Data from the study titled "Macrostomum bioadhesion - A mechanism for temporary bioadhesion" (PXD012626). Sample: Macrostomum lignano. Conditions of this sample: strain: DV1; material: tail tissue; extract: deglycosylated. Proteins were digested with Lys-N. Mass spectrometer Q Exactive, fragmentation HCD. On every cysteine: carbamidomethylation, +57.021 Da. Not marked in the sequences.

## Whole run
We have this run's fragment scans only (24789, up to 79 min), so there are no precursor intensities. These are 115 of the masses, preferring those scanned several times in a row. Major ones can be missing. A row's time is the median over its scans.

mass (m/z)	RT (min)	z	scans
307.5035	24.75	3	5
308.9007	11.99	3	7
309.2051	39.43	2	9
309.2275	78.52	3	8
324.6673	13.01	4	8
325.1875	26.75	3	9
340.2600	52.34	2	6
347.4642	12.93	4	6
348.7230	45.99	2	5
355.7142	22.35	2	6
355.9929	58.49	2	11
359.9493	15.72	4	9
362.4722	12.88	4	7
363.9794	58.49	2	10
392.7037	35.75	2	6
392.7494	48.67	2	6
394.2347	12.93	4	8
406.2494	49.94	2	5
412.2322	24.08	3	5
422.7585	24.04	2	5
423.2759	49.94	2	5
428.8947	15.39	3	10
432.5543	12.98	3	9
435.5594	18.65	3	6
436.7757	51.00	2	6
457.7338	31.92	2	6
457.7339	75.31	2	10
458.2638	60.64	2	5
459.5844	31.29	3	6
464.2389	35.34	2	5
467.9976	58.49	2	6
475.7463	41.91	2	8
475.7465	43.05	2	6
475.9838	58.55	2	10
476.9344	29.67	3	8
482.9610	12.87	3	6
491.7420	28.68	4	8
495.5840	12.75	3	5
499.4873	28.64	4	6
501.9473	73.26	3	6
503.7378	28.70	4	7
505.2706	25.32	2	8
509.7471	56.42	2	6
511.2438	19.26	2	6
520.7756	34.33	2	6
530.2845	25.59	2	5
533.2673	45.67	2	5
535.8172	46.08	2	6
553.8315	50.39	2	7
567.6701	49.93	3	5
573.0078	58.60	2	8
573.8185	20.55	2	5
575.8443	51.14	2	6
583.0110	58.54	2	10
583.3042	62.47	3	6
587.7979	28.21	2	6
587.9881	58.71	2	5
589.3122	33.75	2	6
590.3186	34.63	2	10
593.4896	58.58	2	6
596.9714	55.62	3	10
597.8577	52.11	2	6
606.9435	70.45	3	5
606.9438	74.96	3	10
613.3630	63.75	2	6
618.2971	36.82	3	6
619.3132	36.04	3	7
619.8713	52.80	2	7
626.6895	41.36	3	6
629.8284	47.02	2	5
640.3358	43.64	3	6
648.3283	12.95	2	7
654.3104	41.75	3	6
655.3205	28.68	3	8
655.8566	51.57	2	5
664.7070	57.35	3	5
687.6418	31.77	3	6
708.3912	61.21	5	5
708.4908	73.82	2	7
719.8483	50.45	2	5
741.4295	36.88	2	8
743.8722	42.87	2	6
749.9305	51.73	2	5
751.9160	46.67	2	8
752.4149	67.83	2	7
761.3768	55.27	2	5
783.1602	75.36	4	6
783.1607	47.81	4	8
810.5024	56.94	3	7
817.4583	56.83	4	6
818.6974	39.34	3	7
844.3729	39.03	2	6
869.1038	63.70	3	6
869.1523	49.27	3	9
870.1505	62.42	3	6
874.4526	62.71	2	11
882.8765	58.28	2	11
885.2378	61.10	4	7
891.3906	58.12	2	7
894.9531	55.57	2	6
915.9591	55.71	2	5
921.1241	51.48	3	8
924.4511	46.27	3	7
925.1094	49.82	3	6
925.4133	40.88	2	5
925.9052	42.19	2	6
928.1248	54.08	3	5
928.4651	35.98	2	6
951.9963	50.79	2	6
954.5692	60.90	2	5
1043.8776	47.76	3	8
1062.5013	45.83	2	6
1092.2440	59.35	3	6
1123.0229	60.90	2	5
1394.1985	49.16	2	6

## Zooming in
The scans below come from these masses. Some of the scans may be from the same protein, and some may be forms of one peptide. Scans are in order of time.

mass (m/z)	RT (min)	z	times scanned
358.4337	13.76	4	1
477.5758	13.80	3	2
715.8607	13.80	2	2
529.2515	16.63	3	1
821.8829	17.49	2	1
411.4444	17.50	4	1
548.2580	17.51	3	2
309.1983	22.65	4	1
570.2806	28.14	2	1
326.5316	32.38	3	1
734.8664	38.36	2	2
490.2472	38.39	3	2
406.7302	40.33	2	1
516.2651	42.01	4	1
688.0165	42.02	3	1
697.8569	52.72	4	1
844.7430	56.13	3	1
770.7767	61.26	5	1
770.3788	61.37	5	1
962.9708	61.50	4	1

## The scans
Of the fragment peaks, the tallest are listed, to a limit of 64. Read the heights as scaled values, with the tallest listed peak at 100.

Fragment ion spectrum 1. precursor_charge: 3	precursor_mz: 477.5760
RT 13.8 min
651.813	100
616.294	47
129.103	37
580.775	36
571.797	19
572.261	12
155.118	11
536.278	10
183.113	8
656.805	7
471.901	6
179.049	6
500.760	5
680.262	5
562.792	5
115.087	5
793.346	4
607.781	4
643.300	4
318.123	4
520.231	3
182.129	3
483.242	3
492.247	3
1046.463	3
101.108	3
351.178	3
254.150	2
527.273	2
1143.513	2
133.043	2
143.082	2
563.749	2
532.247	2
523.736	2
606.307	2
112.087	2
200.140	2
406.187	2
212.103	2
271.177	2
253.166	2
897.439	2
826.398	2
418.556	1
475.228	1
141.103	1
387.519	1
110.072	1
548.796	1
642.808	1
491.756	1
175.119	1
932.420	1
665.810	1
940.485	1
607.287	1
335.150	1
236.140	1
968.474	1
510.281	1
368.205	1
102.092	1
Best match: KAAPNRLCNARC [99%]
Source protein: WSC domain-containing protein (BOX15_Mlig011934g3, A0A267GHR3)
What each peak is:
m/z 101.11: a1
m/z 112.09: imm(R-NH3)
m/z 115.09: int. AA-CO
m/z 133.04: imm(C(cam))
m/z 143.08: int. AA
m/z 179.05: y1
m/z 182.13: b2-H2O
m/z 183.11: b2-NH3
m/z 200.14: b2
m/z 212.10: int. PN
m/z 253.17: b3-H2O
m/z 254.15: b3-NH3
m/z 271.18: b3
m/z 318.12: y2-NH3
m/z 335.15: y2
m/z 368.21: int. PNR
m/z 387.52: y9+++
m/z 406.19: y3
m/z 471.90: parent-NH3+++
m/z 475.23: y7++
m/z 520.23: y4
m/z 523.74: y8-NH3++
m/z 532.25: y8++
m/z 572.26: y9-NH3++
m/z 580.78: y9++
m/z 607.78: y10-NH3++
m/z 616.29: y10++
m/z 643.30: y11-NH3++
m/z 651.81: y11++
m/z 680.26: y5
m/z 793.35: y6
m/z 932.42: y7-NH3
m/z 1046.46: y8-NH3
m/z 1143.51: y9-NH3

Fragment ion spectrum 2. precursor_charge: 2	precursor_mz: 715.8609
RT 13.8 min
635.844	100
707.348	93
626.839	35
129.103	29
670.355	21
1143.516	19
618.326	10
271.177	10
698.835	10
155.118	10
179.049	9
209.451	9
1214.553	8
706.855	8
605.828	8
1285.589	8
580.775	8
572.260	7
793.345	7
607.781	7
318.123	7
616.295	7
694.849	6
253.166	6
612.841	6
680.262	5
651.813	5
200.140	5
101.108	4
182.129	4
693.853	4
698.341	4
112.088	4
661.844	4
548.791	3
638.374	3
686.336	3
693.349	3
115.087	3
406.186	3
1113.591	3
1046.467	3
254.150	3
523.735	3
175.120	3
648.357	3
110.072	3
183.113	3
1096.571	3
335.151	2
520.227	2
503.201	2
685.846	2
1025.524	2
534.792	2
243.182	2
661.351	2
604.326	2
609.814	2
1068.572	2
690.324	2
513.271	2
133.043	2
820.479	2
The same neutral mass as scan 1, at another charge and at about the same time. Recurring here: scan 1's y2, y3, y4, y5, y6, y9++, y10++ and y11++.
Best match: KAAPNRLCNARC [99%]
Source protein: WSC domain-containing protein (BOX15_Mlig011934g3, A0A267GHR3)
What each peak is:
m/z 101.11: a1
m/z 112.09: imm(R-NH3)
m/z 133.04: imm(C(cam))
m/z 179.05: y1
m/z 182.13: b2-H2O
m/z 183.11: b2-NH3
m/z 200.14: b2
m/z 243.18: a3
m/z 253.17: b3-H2O
m/z 254.15: b3-NH3
m/z 271.18: b3
m/z 318.12: y2-NH3
m/z 335.15: y2
m/z 406.19: y3
m/z 503.20: y4-NH3
m/z 513.27: b9++
m/z 520.23: y4
m/z 523.74: y8-NH3++
m/z 548.79: b10++
m/z 572.26: y9-NH3++
m/z 580.78: y9++
m/z 607.78: y10-NH3++
m/z 616.30: y10++
m/z 618.33: b11-NH3++
m/z 626.84: b11++
m/z 638.37: b6
m/z 651.81: y11++
m/z 680.26: y5
m/z 706.86: parent-H2O++
m/z 707.35: parent-NH3++
m/z 793.35: y6
m/z 1025.52: b9
m/z 1046.47: y8-NH3
m/z 1068.57: a10
m/z 1096.57: b10
m/z 1143.52: y9-NH3
m/z 1214.55: y10-NH3
m/z 1285.59: y11-NH3

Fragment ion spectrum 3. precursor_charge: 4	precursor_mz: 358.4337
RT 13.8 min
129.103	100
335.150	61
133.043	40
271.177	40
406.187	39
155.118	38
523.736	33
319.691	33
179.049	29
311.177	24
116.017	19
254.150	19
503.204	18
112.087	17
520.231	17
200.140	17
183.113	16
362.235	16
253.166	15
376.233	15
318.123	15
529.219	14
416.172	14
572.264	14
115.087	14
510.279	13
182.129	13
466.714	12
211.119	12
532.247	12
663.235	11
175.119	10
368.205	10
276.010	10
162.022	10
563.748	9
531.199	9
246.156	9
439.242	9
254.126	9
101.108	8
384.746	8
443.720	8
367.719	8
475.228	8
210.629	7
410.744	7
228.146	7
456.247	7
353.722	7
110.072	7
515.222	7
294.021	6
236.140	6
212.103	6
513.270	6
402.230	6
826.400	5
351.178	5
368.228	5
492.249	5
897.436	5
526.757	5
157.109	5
Same neutral mass as scan 1, at another charge and at about the same time. Recurring here: that scan's b2, b3, y1, y2, y3, y4, y7++ and y8++.
Best match: KAAPNRLCNARC [99%]
Source protein: WSC domain-containing protein (BOX15_Mlig011934g3, A0A267GHR3)
What each peak is:
m/z 101.11: a1
m/z 112.09: imm(R-NH3)
m/z 133.04: imm(C(cam))
m/z 179.05: y1
m/z 182.13: b2-H2O
m/z 183.11: b2-NH3
m/z 200.14: b2
m/z 212.10: int. PN
m/z 228.15: int. AR
m/z 253.17: b3-H2O
m/z 254.15: b3-NH3
m/z 271.18: b3
m/z 311.18: b6-NH3++
m/z 318.12: y2-NH3
m/z 319.69: b6++
m/z 335.15: y2
m/z 367.72: b7-NH3++
m/z 368.21: int. PNR
m/z 368.23: b4
m/z 376.23: b7++
m/z 406.19: y3
m/z 439.24: int. APNR
m/z 456.25: b8++
m/z 466.71: y7-NH3++
m/z 475.23: y7++
m/z 503.20: y4-NH3
m/z 513.27: b9++
m/z 520.23: y4
m/z 523.74: y8-NH3++
m/z 532.25: y8++
m/z 572.26: y9-NH3++
m/z 663.24: y5-NH3

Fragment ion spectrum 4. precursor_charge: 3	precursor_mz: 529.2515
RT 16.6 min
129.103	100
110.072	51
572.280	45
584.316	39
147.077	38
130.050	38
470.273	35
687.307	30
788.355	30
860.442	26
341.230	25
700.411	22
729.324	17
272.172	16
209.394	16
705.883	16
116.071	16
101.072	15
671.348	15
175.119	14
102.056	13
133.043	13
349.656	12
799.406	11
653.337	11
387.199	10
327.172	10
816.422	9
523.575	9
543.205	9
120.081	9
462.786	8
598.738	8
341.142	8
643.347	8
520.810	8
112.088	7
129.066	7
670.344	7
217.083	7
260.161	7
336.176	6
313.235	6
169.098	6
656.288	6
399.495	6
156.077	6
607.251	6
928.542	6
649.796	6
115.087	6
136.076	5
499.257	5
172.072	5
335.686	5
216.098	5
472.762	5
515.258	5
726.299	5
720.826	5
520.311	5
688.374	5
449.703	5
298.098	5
Best match: KGNECHCGNRILQ [99%]
Source protein: WSC domain-containing protein (BOX15_Mlig011934g3, A0A267GHR3)
What each peak is:
m/z 101.07: imm(Q)
m/z 102.06: imm(E)
m/z 110.07: imm(H)
m/z 112.09: imm(R-NH3)
m/z 129.07: y1-H2O
m/z 130.05: y1-NH3
m/z 133.04: imm(C(cam))
m/z 147.08: y1
m/z 169.10: b2-NH3
m/z 260.16: y2
m/z 272.17: a3
m/z 499.26: y8++
m/z 523.58: parent-NH3+++
m/z 598.74: b10-NH3++
m/z 607.25: b10++
m/z 700.41: y6
m/z 726.30: b6
m/z 729.32: y12++
m/z 860.44: y7

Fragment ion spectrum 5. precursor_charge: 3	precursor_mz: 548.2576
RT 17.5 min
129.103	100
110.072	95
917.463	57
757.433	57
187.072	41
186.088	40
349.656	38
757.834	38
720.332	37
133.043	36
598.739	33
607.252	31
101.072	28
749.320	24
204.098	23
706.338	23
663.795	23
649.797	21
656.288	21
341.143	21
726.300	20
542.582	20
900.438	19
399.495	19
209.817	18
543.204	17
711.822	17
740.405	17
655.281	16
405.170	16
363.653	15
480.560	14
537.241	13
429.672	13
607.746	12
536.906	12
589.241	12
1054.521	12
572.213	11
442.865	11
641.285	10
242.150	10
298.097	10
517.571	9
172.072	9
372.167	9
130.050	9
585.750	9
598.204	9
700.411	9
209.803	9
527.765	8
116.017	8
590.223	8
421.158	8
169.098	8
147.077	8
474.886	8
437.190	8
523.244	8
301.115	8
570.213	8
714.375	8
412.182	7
Relative to scan 4, this peptide measures about 57.02 Da heavier. Shared peaks include scan 4's b6 and b10++. Moved by the same mass, divided by the ion's charge: that scan's y1 to 204.10 (y2 here), y6 to 757.43 (y7 here), y7 to 917.46 (y8 here), y8++ to 527.77 (y9++ here), y12++ to 757.83 (y13++ here).
Best match: KGNECHCGNRILQG [99%]
Source protein: WSC domain-containing protein (BOX15_Mlig011934g3, A0A267GHR3)
What each peak is:
m/z 101.07: imm(Q)
m/z 110.07: imm(H)
m/z 133.04: imm(C(cam))
m/z 169.10: b2-NH3
m/z 172.07: int. GN
m/z 186.09: y2-H2O
m/z 187.07: y2-NH3
m/z 204.10: y2
m/z 242.15: int. LQ
m/z 298.10: int. CH
m/z 301.12: int. GNE
m/z 363.65: b6++
m/z 412.18: b4-NH3
m/z 527.77: y9++
m/z 542.58: parent-NH3+++
m/z 572.21: b5-NH3
m/z 589.24: b5
m/z 598.74: b10-NH3++
m/z 607.25: b10++
m/z 655.28: b11-NH3++
m/z 663.80: b11++
m/z 700.41: y6
m/z 711.82: b12-NH3++
m/z 720.33: b12++
m/z 726.30: b6
m/z 740.41: y7-NH3
m/z 749.32: y13-NH3++
m/z 757.43: y7
m/z 757.83: y13++
m/z 900.44: y8-NH3
m/z 917.46: y8
m/z 1054.52: y9

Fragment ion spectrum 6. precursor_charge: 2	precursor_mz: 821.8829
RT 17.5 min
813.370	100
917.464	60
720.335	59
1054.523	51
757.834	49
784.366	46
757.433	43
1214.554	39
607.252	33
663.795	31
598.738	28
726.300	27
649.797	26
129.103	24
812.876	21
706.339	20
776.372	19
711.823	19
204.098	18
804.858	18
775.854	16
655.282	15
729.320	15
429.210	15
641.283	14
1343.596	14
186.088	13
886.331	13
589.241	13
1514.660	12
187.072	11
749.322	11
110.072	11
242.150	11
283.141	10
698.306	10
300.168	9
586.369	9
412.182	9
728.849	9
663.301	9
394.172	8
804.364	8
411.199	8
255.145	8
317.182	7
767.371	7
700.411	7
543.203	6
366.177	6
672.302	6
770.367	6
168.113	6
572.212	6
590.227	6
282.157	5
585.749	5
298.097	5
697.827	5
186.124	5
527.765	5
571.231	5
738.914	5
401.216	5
The same neutral mass as scan 5, in a different charge state and at about the same time. Shared peaks include that scan's b12++, y2, y6, y7, y8, y9, y9++ and y13++.
Best match: KGNECHCGNRILQG [99%]
Source protein: WSC domain-containing protein (BOX15_Mlig011934g3, A0A267GHR3)
What each peak is:
m/z 110.07: imm(H)
m/z 168.11: b2-H2O
m/z 186.09: y2-H2O
m/z 186.12: b2
m/z 187.07: y2-NH3
m/z 204.10: y2
m/z 242.15: int. LQ
m/z 282.16: b3-H2O
m/z 283.14: b3-NH3
m/z 298.10: int. CH
m/z 300.17: b3
m/z 317.18: y3
m/z 401.22: a4
m/z 411.20: b4-H2O
m/z 412.18: b4-NH3
m/z 429.21: b4
m/z 527.77: y9++
m/z 571.23: b5-H2O
m/z 572.21: b5-NH3
m/z 586.37: y5
m/z 589.24: b5
m/z 598.74: b10-NH3++
m/z 607.25: b10++
m/z 655.28: b11-NH3++
m/z 663.30: y11-H2O++
m/z 663.80: b11++
m/z 672.30: y11++
m/z 698.31: a6
m/z 700.41: y6
m/z 711.82: b12-NH3++
m/z 720.34: b12++
m/z 726.30: b6
m/z 729.32: y12++
m/z 749.32: y13-NH3++
m/z 757.43: y7
m/z 757.83: y13++
m/z 775.85: b13-NH3++
m/z 784.37: b13++
m/z 812.88: parent-H2O++
m/z 813.37: parent-NH3++
m/z 886.33: b7
m/z 917.46: y8
m/z 1054.52: y9
m/z 1214.55: y10
m/z 1343.60: y11
m/z 1514.66: y13

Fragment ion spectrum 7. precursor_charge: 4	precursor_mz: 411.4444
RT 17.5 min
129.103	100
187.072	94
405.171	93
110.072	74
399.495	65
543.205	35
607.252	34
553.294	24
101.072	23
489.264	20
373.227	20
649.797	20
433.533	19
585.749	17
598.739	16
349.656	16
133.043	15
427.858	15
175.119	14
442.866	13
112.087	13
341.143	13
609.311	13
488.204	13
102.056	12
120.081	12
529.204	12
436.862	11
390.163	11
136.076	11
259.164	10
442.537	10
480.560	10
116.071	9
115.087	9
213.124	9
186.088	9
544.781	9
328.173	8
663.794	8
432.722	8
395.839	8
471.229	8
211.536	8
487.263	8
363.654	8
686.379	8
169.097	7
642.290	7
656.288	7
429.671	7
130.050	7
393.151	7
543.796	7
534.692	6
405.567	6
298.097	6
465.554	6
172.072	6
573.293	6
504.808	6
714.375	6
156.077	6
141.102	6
Same neutral mass as scan 5, at another charge and at about the same time. The peaks in common include scan 5's b6++, b10++ and b11++.
Best match: KGNECHCGNRILQG [90%]
Source protein: WSC domain-containing protein (BOX15_Mlig011934g3, A0A267GHR3)
What each peak is:
m/z 101.07: imm(Q)
m/z 102.06: imm(E)
m/z 110.07: imm(H)
m/z 112.09: imm(R-NH3)
m/z 133.04: imm(C(cam))
m/z 169.10: b2-NH3
m/z 186.09: y2-H2O
m/z 187.07: y2-NH3
m/z 328.17: int. GNR
m/z 363.65: b6++
m/z 405.17: b10+++
m/z 442.87: b11+++
m/z 480.56: b12+++
m/z 488.20: int. CGNR
m/z 529.20: b9++
m/z 598.74: b10-NH3++
m/z 607.25: b10++
m/z 663.79: b11++

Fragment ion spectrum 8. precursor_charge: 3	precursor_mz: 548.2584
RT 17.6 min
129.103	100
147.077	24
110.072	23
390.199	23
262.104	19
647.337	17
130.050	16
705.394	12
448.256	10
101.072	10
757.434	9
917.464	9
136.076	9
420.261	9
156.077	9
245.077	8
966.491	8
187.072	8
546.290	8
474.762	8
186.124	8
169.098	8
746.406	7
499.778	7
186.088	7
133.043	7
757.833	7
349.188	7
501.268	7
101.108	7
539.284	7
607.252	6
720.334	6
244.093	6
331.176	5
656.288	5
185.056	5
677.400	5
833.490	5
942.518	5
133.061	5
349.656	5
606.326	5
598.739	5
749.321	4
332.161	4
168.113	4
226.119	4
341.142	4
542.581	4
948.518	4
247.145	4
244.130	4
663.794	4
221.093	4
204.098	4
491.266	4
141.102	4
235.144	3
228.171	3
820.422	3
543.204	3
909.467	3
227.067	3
Same neutral mass as scan 6, in a different charge state and at about the same time. The peaks in common include scan 6's b2, b10++, b11++, b12++, y2, y7, y8 and y13++.
Best match: KGNECHCGNRILQG [99%]
Source protein: WSC domain-containing protein (BOX15_Mlig011934g3, A0A267GHR3)
What each peak is:
m/z 101.07: imm(Q)
m/z 101.11: a1
m/z 110.07: imm(H)
m/z 133.04: imm(C(cam))
m/z 168.11: b2-H2O
m/z 169.10: b2-NH3
m/z 186.09: y2-H2O
m/z 186.12: b2
m/z 187.07: y2-NH3
m/z 204.10: y2
m/z 542.58: parent-NH3+++
m/z 598.74: b10-NH3++
m/z 607.25: b10++
m/z 663.79: b11++
m/z 720.33: b12++
m/z 749.32: y13-NH3++
m/z 757.43: y7
m/z 757.83: y13++
m/z 917.46: y8
Another precursor seems to contribute: KGYVTGVKDQ/2 at m/z 547.80, with y1 147.08, y2 262.10, b3 349.19, y3 390.20, b4 448.26, y5 546.29, b6 606.33, y6 647.34, b7 705.39, y7 746.41, b8 833.49, y8 909.47, b9 948.52, y9 966.49

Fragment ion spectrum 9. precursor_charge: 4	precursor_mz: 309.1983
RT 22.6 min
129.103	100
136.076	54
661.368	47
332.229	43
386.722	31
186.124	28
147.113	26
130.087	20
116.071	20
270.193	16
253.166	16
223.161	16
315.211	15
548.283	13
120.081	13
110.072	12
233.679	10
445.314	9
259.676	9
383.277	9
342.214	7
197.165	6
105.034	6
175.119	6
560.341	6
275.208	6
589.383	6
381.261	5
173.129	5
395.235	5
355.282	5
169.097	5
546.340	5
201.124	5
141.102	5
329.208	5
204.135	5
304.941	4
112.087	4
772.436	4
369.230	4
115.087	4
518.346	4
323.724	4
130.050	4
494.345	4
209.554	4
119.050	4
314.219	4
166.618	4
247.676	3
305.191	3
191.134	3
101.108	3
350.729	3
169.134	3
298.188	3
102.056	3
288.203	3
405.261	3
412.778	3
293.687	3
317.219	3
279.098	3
Best match: KIRIYDLGKK [99%]
Source protein: P-type phospholipid transporter (A0A1I8JBR7)
What each peak is:
m/z 101.11: a1
m/z 112.09: imm(R-NH3)
m/z 129.10: y1-H2O
m/z 130.09: y1-NH3
m/z 136.08: imm(Y)
m/z 147.11: y1
m/z 166.62: y3++
m/z 191.13: b3-NH3++
m/z 223.16: y4++
m/z 247.68: b4-NH3++
m/z 275.21: y2
m/z 304.94: parent-NH3++++
m/z 305.19: parent-NH3++++ 13C
m/z 314.22: y3-H2O
m/z 329.21: b5-NH3++
m/z 332.23: y3
m/z 369.23: y9+++
m/z 381.26: b3-NH3
m/z 383.28: int. IRI
m/z 386.72: b6-NH3++
m/z 395.24: b6++
m/z 445.31: y4
m/z 494.35: b4-NH3
m/z 546.34: int. IRIY
m/z 548.28: int. RIYD
m/z 560.34: y5
m/z 772.44: b6-NH3

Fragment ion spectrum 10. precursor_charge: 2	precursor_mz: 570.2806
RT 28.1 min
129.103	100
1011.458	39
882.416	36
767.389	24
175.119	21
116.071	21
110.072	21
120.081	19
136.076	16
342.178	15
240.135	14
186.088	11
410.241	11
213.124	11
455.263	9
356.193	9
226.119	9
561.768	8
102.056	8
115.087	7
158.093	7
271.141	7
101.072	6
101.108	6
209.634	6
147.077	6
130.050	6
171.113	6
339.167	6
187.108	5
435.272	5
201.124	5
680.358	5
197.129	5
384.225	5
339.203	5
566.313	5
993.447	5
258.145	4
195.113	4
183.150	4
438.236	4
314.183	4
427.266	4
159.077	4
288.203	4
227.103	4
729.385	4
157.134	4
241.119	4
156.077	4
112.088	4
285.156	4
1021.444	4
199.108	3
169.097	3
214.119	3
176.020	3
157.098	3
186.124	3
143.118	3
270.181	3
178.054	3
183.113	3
Best match: KEDSNMFLR [99%]
Source protein: WSC domain-containing protein (BOX15_Mlig011934g3, A0A267GHR3)
What each peak is:
m/z 101.11: a1
m/z 102.06: imm(E)
m/z 112.09: imm(R-NH3)
m/z 120.08: imm(F)
m/z 158.09: y1-NH3
m/z 175.12: y1
m/z 240.14: b2-H2O
m/z 241.12: b2-NH3
m/z 258.15: b2
m/z 288.20: y2
m/z 435.27: y3
m/z 561.77: parent-NH3++
m/z 566.31: y4
m/z 680.36: y5
m/z 767.39: y6
m/z 882.42: y7
m/z 993.45: y8-H2O
m/z 1011.46: y8

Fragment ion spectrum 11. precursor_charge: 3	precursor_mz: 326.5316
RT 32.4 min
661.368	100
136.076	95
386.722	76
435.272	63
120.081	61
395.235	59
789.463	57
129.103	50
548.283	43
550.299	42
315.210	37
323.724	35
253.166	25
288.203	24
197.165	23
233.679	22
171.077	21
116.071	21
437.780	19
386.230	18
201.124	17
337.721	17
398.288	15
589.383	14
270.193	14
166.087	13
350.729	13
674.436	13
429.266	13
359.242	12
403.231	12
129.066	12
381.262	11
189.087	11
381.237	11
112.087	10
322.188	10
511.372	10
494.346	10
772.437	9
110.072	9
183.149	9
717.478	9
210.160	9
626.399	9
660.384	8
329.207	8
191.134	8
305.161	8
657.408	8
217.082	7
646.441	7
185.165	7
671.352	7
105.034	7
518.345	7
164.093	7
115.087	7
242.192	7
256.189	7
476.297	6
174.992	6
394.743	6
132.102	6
Best match: KIRIYDLG [99%]
Source protein: P-type phospholipid transporter (A0A1I8JBR7)
What each peak is:
m/z 112.09: imm(R-NH3)
m/z 136.08: imm(Y)
m/z 191.13: b3-NH3++
m/z 256.19: b4++
m/z 329.21: b5-NH3++
m/z 337.72: b5++
m/z 381.26: b3-NH3
m/z 386.23: b6-H2O++
m/z 386.72: b6-NH3++
m/z 395.24: b6++
m/z 398.29: b3
m/z 494.35: b4-NH3
m/z 511.37: b4
m/z 548.28: int. RIYD
m/z 646.44: a5
m/z 657.41: b5-NH3
m/z 674.44: b5
m/z 772.44: b6-NH3
m/z 789.46: b6

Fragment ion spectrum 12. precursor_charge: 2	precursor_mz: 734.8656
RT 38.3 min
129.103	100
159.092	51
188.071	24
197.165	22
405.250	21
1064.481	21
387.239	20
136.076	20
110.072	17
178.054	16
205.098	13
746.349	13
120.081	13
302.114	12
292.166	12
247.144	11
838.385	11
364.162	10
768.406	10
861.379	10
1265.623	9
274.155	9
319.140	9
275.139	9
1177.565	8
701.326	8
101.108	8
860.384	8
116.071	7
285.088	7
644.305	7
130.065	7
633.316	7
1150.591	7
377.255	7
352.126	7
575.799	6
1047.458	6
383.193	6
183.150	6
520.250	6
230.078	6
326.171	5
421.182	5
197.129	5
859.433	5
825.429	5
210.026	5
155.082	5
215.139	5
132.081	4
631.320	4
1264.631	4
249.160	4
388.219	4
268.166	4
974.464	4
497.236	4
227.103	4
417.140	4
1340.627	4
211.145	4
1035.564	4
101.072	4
Best match: KYLPEHGPLDNW [99%]
Source protein: P-type phospholipid transporter (A0A1I8JBR7)
What each peak is:
m/z 101.11: a1
m/z 110.07: imm(H)
m/z 136.08: imm(Y)
m/z 155.08: int. GP
m/z 159.09: imm(W)
m/z 183.15: int. LP-CO
m/z 205.10: y1
m/z 211.15: int. LP
m/z 227.10: int. PE
m/z 230.08: int. DN
m/z 268.17: int. GPL
m/z 274.16: b2-H2O
m/z 275.14: b2-NH3
m/z 292.17: b2
m/z 302.11: y2-NH3
m/z 319.14: y2
m/z 326.17: int. PLD
m/z 364.16: int. PEH
m/z 377.26: a3
m/z 383.19: int. GPLD
m/z 387.24: b3-H2O
m/z 405.25: b3
m/z 417.14: y3-NH3
m/z 421.18: int. PEHG
m/z 575.80: b10++
m/z 631.32: int. PEHGPL
m/z 644.31: y5
m/z 701.33: y6
m/z 768.41: b6
m/z 825.43: b7
m/z 838.39: y7
m/z 1035.56: b9
m/z 1047.46: y9-NH3
m/z 1064.48: y9
m/z 1150.59: b10
m/z 1177.57: y10
m/z 1264.63: b11
m/z 1340.63: y11

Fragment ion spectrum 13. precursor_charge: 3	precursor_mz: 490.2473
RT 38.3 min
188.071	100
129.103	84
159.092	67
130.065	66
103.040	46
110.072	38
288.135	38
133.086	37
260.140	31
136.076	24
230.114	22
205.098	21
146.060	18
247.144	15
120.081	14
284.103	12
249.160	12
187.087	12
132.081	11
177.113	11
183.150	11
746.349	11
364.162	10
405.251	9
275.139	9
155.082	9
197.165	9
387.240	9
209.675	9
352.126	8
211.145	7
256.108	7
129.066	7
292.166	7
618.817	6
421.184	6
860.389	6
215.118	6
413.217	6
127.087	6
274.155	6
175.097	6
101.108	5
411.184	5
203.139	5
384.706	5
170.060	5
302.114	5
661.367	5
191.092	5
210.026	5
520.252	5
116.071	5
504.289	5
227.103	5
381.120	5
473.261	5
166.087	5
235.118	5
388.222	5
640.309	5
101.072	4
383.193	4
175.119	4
The same neutral mass as scan 12, in a different charge state and at about the same time. Recurring here: scan 12's b2, b3 and y1.
Best match: KYLPEHGPLDNW [90%]
Source protein: P-type phospholipid transporter (A0A1I8JBR7)
What each peak is:
m/z 101.11: a1
m/z 110.07: imm(H)
m/z 136.08: imm(Y)
m/z 159.09: imm(W)
m/z 187.09: y1-H2O
m/z 205.10: y1
m/z 274.16: b2-H2O
m/z 275.14: b2-NH3
m/z 292.17: b2
m/z 302.11: y2-NH3
m/z 364.16: int. PEH
m/z 383.19: int. GPLD
m/z 384.71: b6++
m/z 387.24: b3-H2O
m/z 388.22: b3-NH3
m/z 405.25: b3
m/z 411.18: y7-NH3++
m/z 413.22: b7++
m/z 421.18: int. PEHG

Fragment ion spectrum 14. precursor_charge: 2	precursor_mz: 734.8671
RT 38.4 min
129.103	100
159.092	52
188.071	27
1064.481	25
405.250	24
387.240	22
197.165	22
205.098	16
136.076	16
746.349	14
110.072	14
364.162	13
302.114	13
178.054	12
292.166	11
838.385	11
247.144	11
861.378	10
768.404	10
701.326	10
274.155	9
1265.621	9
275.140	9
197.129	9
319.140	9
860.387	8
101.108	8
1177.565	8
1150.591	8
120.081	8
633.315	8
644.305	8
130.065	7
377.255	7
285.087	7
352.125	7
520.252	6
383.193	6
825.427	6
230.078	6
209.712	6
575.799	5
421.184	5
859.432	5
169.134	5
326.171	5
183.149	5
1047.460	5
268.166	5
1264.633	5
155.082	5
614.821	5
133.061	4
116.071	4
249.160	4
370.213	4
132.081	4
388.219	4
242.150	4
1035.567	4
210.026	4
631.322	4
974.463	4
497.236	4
The same neutral mass as scan 13, in a different charge state and at about the same time. The peaks in common include scan 13's b2, b3 and y1.
Best match: KYLPEHGPLDNW [99%]
Source protein: P-type phospholipid transporter (A0A1I8JBR7)
What each peak is:
m/z 101.11: a1
m/z 110.07: imm(H)
m/z 136.08: imm(Y)
m/z 155.08: int. GP
m/z 159.09: imm(W)
m/z 205.10: y1
m/z 230.08: int. DN
m/z 268.17: int. GPL
m/z 274.16: b2-H2O
m/z 275.14: b2-NH3
m/z 292.17: b2
m/z 302.11: y2-NH3
m/z 319.14: y2
m/z 326.17: int. PLD
m/z 364.16: int. PEH
m/z 377.26: a3
m/z 383.19: int. GPLD
m/z 387.24: b3-H2O
m/z 405.25: b3
m/z 421.18: int. PEHG
m/z 575.80: b10++
m/z 631.32: int. PEHGPL
m/z 644.31: y5
m/z 701.33: y6
m/z 768.40: b6
m/z 825.43: b7
m/z 838.39: y7
m/z 1035.57: b9
m/z 1047.46: y9-NH3
m/z 1064.48: y9
m/z 1150.59: b10
m/z 1177.57: y10
m/z 1264.63: b11

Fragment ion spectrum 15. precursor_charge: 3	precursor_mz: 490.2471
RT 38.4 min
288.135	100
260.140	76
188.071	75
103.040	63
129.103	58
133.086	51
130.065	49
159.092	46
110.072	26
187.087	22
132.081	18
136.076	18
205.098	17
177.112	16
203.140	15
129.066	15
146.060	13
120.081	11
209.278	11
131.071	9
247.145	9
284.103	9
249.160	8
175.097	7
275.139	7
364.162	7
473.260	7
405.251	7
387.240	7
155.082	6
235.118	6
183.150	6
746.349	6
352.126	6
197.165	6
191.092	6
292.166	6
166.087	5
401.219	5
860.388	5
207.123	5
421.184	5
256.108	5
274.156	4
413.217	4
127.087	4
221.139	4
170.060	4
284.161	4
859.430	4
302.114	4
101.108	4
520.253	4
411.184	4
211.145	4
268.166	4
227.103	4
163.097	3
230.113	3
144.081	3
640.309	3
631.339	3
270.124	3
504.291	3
Same neutral mass as scan 14, in a different charge state and at about the same time. The peaks in common include scan 14's b2, b3 and y1.
Best match: KYLPEHGPLDNW [90%]
Source protein: P-type phospholipid transporter (A0A1I8JBR7)
What each peak is:
m/z 101.11: a1
m/z 110.07: imm(H)
m/z 136.08: imm(Y)
m/z 159.09: imm(W)
m/z 187.09: y1-H2O
m/z 205.10: y1
m/z 274.16: b2-H2O
m/z 275.14: b2-NH3
m/z 292.17: b2
m/z 302.11: y2-NH3
m/z 387.24: b3-H2O
m/z 405.25: b3
m/z 411.18: y7-NH3++
m/z 413.22: b7++

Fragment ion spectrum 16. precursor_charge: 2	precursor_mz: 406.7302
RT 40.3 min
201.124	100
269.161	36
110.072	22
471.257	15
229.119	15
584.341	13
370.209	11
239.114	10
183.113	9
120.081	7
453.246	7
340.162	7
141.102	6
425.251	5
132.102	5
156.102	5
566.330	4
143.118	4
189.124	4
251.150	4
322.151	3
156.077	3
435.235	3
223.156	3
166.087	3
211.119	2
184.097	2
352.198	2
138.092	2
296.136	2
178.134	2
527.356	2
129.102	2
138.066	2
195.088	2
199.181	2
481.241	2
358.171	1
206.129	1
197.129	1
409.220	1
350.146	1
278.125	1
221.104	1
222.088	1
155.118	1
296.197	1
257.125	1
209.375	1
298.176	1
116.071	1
Best match: DLLTTHI [99%]
Source protein: a variant or close relative of WSC domain-containing protein (BOX15_Mlig011934g3, A0A267GHR3)
What each peak is:
m/z 110.07: imm(H)
m/z 132.10: y1
m/z 201.12: a2
m/z 211.12: int. TH-CO
m/z 221.10: int. TH-H2O
m/z 229.12: b2
m/z 239.11: int. TH
m/z 251.15: y2-H2O
m/z 269.16: y2
m/z 322.15: int. TTH-H2O
m/z 340.16: int. TTH
m/z 352.20: y3-H2O
m/z 370.21: y3
m/z 453.25: y4-H2O
m/z 471.26: y4
m/z 566.33: y5-H2O
m/z 584.34: y5

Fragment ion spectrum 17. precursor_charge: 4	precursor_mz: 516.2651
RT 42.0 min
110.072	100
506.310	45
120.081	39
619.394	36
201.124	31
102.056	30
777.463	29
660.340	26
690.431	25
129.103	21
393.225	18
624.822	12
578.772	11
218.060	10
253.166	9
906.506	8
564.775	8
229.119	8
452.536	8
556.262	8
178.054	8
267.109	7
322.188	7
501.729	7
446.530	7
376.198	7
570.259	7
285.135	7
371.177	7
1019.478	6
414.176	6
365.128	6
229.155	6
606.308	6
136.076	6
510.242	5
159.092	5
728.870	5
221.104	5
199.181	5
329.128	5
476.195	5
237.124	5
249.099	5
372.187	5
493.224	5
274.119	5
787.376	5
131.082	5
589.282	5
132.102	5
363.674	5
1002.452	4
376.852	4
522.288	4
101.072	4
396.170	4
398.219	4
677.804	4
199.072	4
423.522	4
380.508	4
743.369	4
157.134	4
Best match: KGCFLHFEHESALIRFA [99%]
Source protein: WSC domain-containing protein (BOX15_Mlig011934g3, A0A267GHR3)
What each peak is:
m/z 102.06: imm(E)
m/z 110.07: imm(H)
m/z 120.08: imm(F)
m/z 218.06: int. GC
m/z 237.12: y2
m/z 249.10: int. EH-H2O
m/z 267.11: int. EH
m/z 285.14: int. HF
m/z 329.13: b3-NH3
m/z 363.67: b6-NH3++
m/z 365.13: int. GCF
m/z 372.19: b6++
m/z 376.20: y3-NH3
m/z 393.23: y3
m/z 396.17: int. HFE-H2O
m/z 398.22: int. FLH
m/z 414.18: int. HFE
m/z 476.20: b4-NH3
m/z 493.22: b4
m/z 501.73: b8-NH3++
m/z 506.31: y4
m/z 510.24: b8++
m/z 522.29: y9++
m/z 570.26: b9-NH3++
m/z 578.77: b9++
m/z 589.28: b5-NH3
m/z 606.31: b5
m/z 619.39: y5
m/z 660.34: y11++
m/z 677.80: b11-H2O++
m/z 690.43: y6
m/z 728.87: y12++
m/z 743.37: b6
m/z 777.46: y7
m/z 906.51: y8
m/z 1002.45: b8-NH3
m/z 1019.48: b8

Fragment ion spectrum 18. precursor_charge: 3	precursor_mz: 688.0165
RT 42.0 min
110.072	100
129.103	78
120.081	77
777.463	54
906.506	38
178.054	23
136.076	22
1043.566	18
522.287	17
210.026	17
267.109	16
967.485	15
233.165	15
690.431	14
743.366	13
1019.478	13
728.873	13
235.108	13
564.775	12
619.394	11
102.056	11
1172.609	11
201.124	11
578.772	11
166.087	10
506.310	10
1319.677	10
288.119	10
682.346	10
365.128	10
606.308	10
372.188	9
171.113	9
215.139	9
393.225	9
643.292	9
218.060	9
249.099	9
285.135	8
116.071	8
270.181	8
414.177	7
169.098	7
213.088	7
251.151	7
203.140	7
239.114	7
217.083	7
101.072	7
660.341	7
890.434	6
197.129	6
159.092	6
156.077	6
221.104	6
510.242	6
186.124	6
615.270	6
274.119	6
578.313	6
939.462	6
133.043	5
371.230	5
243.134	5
The same neutral mass as scan 17, in a different charge state and at about the same time. The peaks in common include that scan's y4, y5, y6, y7, y8, y9++, y11++ and y12++.
Best match: KGCFLHFEHESALIRFA [99%]
Source protein: WSC domain-containing protein (BOX15_Mlig011934g3, A0A267GHR3)
What each peak is:
m/z 102.06: imm(E)
m/z 110.07: imm(H)
m/z 120.08: imm(F)
m/z 133.04: imm(C(cam))
m/z 169.10: b2-NH3
m/z 186.12: b2
m/z 217.08: int. ES
m/z 218.06: int. GC
m/z 239.11: int. EH-CO
m/z 249.10: int. EH-H2O
m/z 251.15: int. LH
m/z 267.11: int. EH
m/z 285.14: int. HF
m/z 288.12: int. ESA
m/z 365.13: int. GCF
m/z 372.19: b6++
m/z 393.23: y3
m/z 414.18: int. HFE
m/z 506.31: y4
m/z 510.24: b8++
m/z 522.29: y9++
m/z 578.31: a5
m/z 578.77: b9++
m/z 606.31: b5
m/z 619.39: y5
m/z 643.29: b10++
m/z 660.34: y11++
m/z 682.35: parent-NH3+++
m/z 690.43: y6
m/z 728.87: y12++
m/z 743.37: b6
m/z 777.46: y7
m/z 890.43: b7
m/z 906.51: y8
m/z 1019.48: b8
m/z 1043.57: y9
m/z 1172.61: y10
m/z 1319.68: y11

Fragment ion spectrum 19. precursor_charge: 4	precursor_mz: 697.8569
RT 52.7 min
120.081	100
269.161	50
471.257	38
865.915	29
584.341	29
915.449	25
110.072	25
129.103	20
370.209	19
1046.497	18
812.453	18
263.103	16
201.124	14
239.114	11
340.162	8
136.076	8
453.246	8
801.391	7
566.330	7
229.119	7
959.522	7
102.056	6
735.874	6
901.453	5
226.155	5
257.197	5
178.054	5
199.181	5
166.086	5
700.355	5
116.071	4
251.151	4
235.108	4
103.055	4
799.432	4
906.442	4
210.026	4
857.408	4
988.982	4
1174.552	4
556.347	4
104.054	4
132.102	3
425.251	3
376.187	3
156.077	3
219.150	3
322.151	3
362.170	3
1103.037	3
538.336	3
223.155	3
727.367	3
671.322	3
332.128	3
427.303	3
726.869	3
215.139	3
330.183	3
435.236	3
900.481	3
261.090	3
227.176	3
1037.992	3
Compared with scan 16, this peptide measures about 1975.95 Da heavier. Recurring here: that scan's y1, y2, y3, y4 and y5.
Best match: KKGIENETCGGPKAMEVFDLLTTHI [99%]
Source protein: a variant or close relative of WSC domain-containing protein (BOX15_Mlig011934g3, A0A267GHR3)
What each peak is:
m/z 102.06: imm(E)
m/z 104.05: imm(M)
m/z 110.07: imm(H)
m/z 120.08: imm(F)
m/z 129.10: b2++
m/z 132.10: y1
m/z 199.18: int. LL-CO
m/z 201.12: int. EV-CO
m/z 215.14: int. LT
m/z 226.16: int. PK
m/z 227.18: int. LL
m/z 229.12: int. EV
m/z 235.11: int. FD-CO
m/z 239.11: int. TH
m/z 251.15: y2-H2O
m/z 257.20: b2
m/z 261.09: int. ME
m/z 263.10: int. FD
m/z 269.16: y2
m/z 322.15: int. TTH-H2O
m/z 332.13: int. AME
m/z 340.16: int. TTH
m/z 362.17: int. VFD
m/z 370.21: y3
m/z 376.19: int. EVF
m/z 427.30: b4
m/z 453.25: y4-H2O
m/z 471.26: y4
m/z 538.34: b5-H2O
m/z 556.35: b5
m/z 566.33: y5-H2O
m/z 584.34: y5
m/z 700.36: b13++
m/z 726.87: b14-H2O++
m/z 727.37: b14-H2O++ 13C
m/z 735.87: b14++
m/z 799.43: b7
m/z 801.39: b15++
m/z 812.45: y7
m/z 857.41: b16-NH3++
m/z 865.92: b16++
m/z 900.48: b8
m/z 906.44: b17-H2O++
m/z 915.45: b17++
m/z 959.52: y8
m/z 988.98: b18++
m/z 1037.99: b19-NH3++
m/z 1046.50: b19++
m/z 1103.04: b20++
m/z 1174.55: b11

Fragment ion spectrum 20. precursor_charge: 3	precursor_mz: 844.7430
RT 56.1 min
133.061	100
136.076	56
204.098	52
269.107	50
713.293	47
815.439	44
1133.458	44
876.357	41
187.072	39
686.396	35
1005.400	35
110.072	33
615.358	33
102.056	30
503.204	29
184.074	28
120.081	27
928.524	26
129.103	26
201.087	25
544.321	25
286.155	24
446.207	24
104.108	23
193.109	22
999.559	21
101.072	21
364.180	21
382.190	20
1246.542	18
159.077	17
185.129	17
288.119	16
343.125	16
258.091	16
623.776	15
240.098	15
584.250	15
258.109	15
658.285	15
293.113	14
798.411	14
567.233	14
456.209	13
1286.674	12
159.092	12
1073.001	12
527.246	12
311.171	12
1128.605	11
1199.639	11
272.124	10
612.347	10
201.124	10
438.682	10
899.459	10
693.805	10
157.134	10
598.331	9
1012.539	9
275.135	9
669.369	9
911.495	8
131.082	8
Best match: HMISDEYEQLSAEALEAARIAAN [99%]
Source protein: P-type phospholipid transporter (A0A1I8JBR7)
What each peak is:
m/z 101.07: imm(Q)
m/z 102.06: imm(E)
m/z 110.07: imm(H)
m/z 131.08: int. SA-CO
m/z 133.06: y1
m/z 136.08: imm(Y)
m/z 157.13: int. AL-CO
m/z 159.08: int. SA
m/z 185.13: int. AL
m/z 187.07: y2-NH3
m/z 201.09: int. AE
m/z 201.12: int. IS
m/z 204.10: y2
m/z 258.11: y3-NH3
m/z 269.11: b2
m/z 272.12: int. AEA
m/z 275.14: y3
m/z 288.12: int. SAE
m/z 293.11: int. EY
m/z 364.18: b3-H2O
m/z 382.19: b3
m/z 438.68: b7++
m/z 503.20: b8++
m/z 544.32: y5
m/z 567.23: b9++
m/z 584.25: b5
m/z 598.33: y6-NH3
m/z 615.36: y6
m/z 623.78: b10++
m/z 658.29: b11-H2O++
m/z 669.37: y7-NH3
m/z 686.40: y7
m/z 693.81: b12-H2O++
m/z 713.29: b6
m/z 798.41: y8-NH3
m/z 815.44: y8
m/z 876.36: b7
m/z 911.50: y9-NH3
m/z 928.52: y9
m/z 999.56: y10
m/z 1005.40: b8
m/z 1073.00: b19++
m/z 1128.61: y11
m/z 1133.46: b9
m/z 1199.64: y12
m/z 1246.54: b10
m/z 1286.67: y13

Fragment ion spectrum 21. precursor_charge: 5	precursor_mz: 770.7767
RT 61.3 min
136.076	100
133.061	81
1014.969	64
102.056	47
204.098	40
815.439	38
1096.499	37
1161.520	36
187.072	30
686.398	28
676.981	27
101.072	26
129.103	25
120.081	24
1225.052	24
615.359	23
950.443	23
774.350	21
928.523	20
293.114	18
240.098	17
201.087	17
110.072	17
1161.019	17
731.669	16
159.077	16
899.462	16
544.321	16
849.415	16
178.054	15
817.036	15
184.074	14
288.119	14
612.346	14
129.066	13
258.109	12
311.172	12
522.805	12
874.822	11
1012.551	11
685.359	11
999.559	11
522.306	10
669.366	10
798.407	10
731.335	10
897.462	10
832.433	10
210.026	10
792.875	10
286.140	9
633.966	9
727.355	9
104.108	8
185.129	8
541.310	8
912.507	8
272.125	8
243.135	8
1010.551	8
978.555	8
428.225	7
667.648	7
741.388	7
Best match: KARVDDFPQCVHMISDEYEQLSAEALEAARIAAN with an M+2 precursor [99%]
Source protein: P-type phospholipid transporter (A0A1I8JBR7)
What each peak is:
m/z 101.07: imm(Q)
m/z 102.06: imm(E)
m/z 110.07: imm(H)
m/z 120.08: imm(F)
m/z 133.06: y1
m/z 136.08: imm(Y)
m/z 159.08: int. SA
m/z 185.13: int. AL
m/z 187.07: y2-NH3
m/z 201.09: int. AE
m/z 204.10: y2
m/z 243.14: int. LE
m/z 258.11: y3-NH3
m/z 272.13: int. AEA
m/z 288.12: int. SAE
m/z 293.11: int. EY
m/z 428.23: int. EAAR
m/z 544.32: y5
m/z 615.36: y6
m/z 633.97: b16+++
m/z 669.37: y7-NH3
m/z 676.98: b17+++
m/z 685.36: b6
m/z 686.40: y7
m/z 727.36: b12++
m/z 731.34: b18+++
m/z 731.67: b18+++ 13C
m/z 774.35: b19+++
m/z 792.88: b13++
m/z 798.41: y8-NH3
m/z 815.44: y8
m/z 817.04: b20+++
m/z 832.43: b7
m/z 849.42: b14++
m/z 928.52: y9
m/z 950.44: b16++
m/z 999.56: y10
m/z 1014.97: b17++
m/z 1096.50: b18++
m/z 1161.02: b19++
m/z 1161.52: b19++ 13C
m/z 1225.05: b20++

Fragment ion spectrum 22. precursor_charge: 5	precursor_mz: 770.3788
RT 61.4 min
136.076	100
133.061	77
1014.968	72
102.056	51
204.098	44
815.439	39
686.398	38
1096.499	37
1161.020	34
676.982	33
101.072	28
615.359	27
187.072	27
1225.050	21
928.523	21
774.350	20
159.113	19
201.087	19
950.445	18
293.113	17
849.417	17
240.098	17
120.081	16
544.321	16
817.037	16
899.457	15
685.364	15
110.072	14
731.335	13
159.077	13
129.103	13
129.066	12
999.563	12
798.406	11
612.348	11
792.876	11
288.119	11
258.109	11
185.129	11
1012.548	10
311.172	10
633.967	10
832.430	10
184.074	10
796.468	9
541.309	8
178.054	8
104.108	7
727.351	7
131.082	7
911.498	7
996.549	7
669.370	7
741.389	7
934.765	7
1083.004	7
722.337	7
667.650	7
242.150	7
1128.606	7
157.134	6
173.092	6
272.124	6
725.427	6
Against scan 20, the neutral mass is about 1315.65 Da heavier. The peaks in common include scan 20's y2, y5, y6, y7, y8, y9, y10 and y11. Shifted by that mass, divided by the ion's charge: scan 20's b7++ to 1096.50 (b18++ here), b8++ to 1161.02 (b19++ here), b9++ to 1225.05 (b20++ here).
Best match: KARVDDFPQCVHMISDEYEQLSAEALEAARIAAN [99%]
Source protein: P-type phospholipid transporter (A0A1I8JBR7)
What each peak is:
m/z 101.07: imm(Q)
m/z 102.06: imm(E)
m/z 110.07: imm(H)
m/z 120.08: imm(F)
m/z 131.08: int. SA-CO
m/z 133.06: y1
m/z 136.08: imm(Y)
m/z 157.13: int. AL-CO
m/z 159.08: int. SA
m/z 173.09: int. AE-CO
m/z 185.13: int. AL
m/z 187.07: y2-NH3
m/z 201.09: int. AE
m/z 204.10: y2
m/z 242.15: int. QL
m/z 258.11: y3-NH3
m/z 272.12: int. AEA
m/z 288.12: int. SAE
m/z 293.11: int. EY
m/z 544.32: y5
m/z 615.36: y6
m/z 633.97: b16+++
m/z 669.37: y7-NH3
m/z 676.98: b17+++
m/z 685.36: b6
m/z 686.40: y7
m/z 727.35: b12++
m/z 731.34: b18+++
m/z 774.35: b19+++
m/z 792.88: b13++
m/z 798.41: y8-NH3
m/z 815.44: y8
m/z 817.04: b20+++
m/z 832.43: b7
m/z 849.42: b14++
m/z 911.50: y9-NH3
m/z 928.52: y9
m/z 950.45: b16++
m/z 999.56: y10
m/z 1014.97: b17++
m/z 1096.50: b18++
m/z 1128.61: y11
m/z 1161.02: b19++
m/z 1225.05: b20++

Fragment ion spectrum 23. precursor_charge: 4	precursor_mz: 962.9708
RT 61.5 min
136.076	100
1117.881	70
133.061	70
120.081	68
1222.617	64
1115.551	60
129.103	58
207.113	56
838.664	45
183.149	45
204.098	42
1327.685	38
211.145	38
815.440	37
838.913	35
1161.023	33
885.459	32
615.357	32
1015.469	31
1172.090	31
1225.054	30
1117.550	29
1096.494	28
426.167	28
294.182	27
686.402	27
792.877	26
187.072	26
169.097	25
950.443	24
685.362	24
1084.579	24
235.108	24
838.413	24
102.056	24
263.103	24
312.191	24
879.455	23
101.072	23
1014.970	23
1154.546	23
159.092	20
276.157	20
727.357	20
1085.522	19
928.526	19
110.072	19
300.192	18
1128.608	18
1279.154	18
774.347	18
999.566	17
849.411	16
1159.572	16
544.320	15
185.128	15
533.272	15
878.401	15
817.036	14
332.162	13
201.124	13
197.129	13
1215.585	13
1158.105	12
Best match: KARVDDFPQCVHMISDEYEQLSAEALEAARIAAN with an M+1 precursor [99%]
Source protein: P-type phospholipid transporter (A0A1I8JBR7)
What each peak is:
m/z 101.07: imm(Q)
m/z 102.06: imm(E)
m/z 110.07: imm(H)
m/z 120.08: imm(F)
m/z 133.06: y1
m/z 136.08: imm(Y)
m/z 185.13: int. AL
m/z 187.07: y2-NH3
m/z 201.12: int. IS
m/z 204.10: y2
m/z 235.11: int. DF-CO
m/z 263.10: int. DF
m/z 544.32: y5
m/z 615.36: y6
m/z 685.36: b6
m/z 686.40: y7
m/z 727.36: b12++
m/z 774.35: b19+++
m/z 792.88: b13++
m/z 815.44: y8
m/z 817.04: b20+++
m/z 849.41: b14++
m/z 928.53: y9
m/z 950.44: b16++
m/z 999.57: y10
m/z 1014.97: b17++
m/z 1015.47: b17++ 13C
m/z 1096.49: b18++
m/z 1128.61: y11
m/z 1161.02: b19++
m/z 1215.59: b32+++
m/z 1225.05: b20++

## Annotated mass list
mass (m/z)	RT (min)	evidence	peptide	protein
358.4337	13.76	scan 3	KAAPNRLCNARC	WSC domain-containing protein (A0A267GHR3)
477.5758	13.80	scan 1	KAAPNRLCNARC	WSC domain-containing protein (A0A267GHR3)
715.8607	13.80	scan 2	KAAPNRLCNARC	WSC domain-containing protein (A0A267GHR3)
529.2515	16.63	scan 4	KGNECHCGNRILQ	WSC domain-containing protein (A0A267GHR3)
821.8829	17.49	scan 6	KGNECHCGNRILQG	WSC domain-containing protein (A0A267GHR3)
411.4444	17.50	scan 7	KGNECHCGNRILQG	WSC domain-containing protein (A0A267GHR3)
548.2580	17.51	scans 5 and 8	KGNECHCGNRILQG	WSC domain-containing protein (A0A267GHR3)
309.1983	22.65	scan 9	KIRIYDLGKK	P-type phospholipid transporter (A0A1I8JBR7)
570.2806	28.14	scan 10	KEDSNMFLR	WSC domain-containing protein (A0A267GHR3)
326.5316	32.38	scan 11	KIRIYDLG	P-type phospholipid transporter (A0A1I8JBR7)
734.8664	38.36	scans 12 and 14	KYLPEHGPLDNW	P-type phospholipid transporter (A0A1I8JBR7)
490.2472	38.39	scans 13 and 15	KYLPEHGPLDNW	P-type phospholipid transporter (A0A1I8JBR7)
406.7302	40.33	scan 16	DLLTTHI	a variant or close relative of WSC domain-containing protein (A0A267GHR3)
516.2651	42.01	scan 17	KGCFLHFEHESALIRFA	WSC domain-containing protein (A0A267GHR3)
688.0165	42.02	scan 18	KGCFLHFEHESALIRFA	WSC domain-containing protein (A0A267GHR3)
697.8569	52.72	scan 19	KKGIENETCGGPKAMEVFDLLTTHI	a variant or close relative of WSC domain-containing protein (A0A267GHR3)
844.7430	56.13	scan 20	HMISDEYEQLSAEALEAARIAAN	P-type phospholipid transporter (A0A1I8JBR7)
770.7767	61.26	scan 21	KARVDDFPQCVHMISDEYEQLSAEALEAARIAAN with an M+2 precursor	P-type phospholipid transporter (A0A1I8JBR7)
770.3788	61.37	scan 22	KARVDDFPQCVHMISDEYEQLSAEALEAARIAAN	P-type phospholipid transporter (A0A1I8JBR7)
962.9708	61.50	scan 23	KARVDDFPQCVHMISDEYEQLSAEALEAARIAAN with an M+1 precursor	P-type phospholipid transporter (A0A1I8JBR7)

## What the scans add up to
- Scans 1, 2, 3, 4, 5, 6, 7, 8, 10, 16, 17, 18 and 19: 7 peptides of WSC domain-containing protein (BOX15_Mlig011934g3, A0A267GHR3) or of its close relatives.
- Scans 9, 11, 12, 13, 14, 15, 20, 21, 22 and 23: 5 peptides of P-type phospholipid transporter (A0A1I8JBR7). These scans cover residues 1115-1158 and 1283-1294 of its 3644 residues.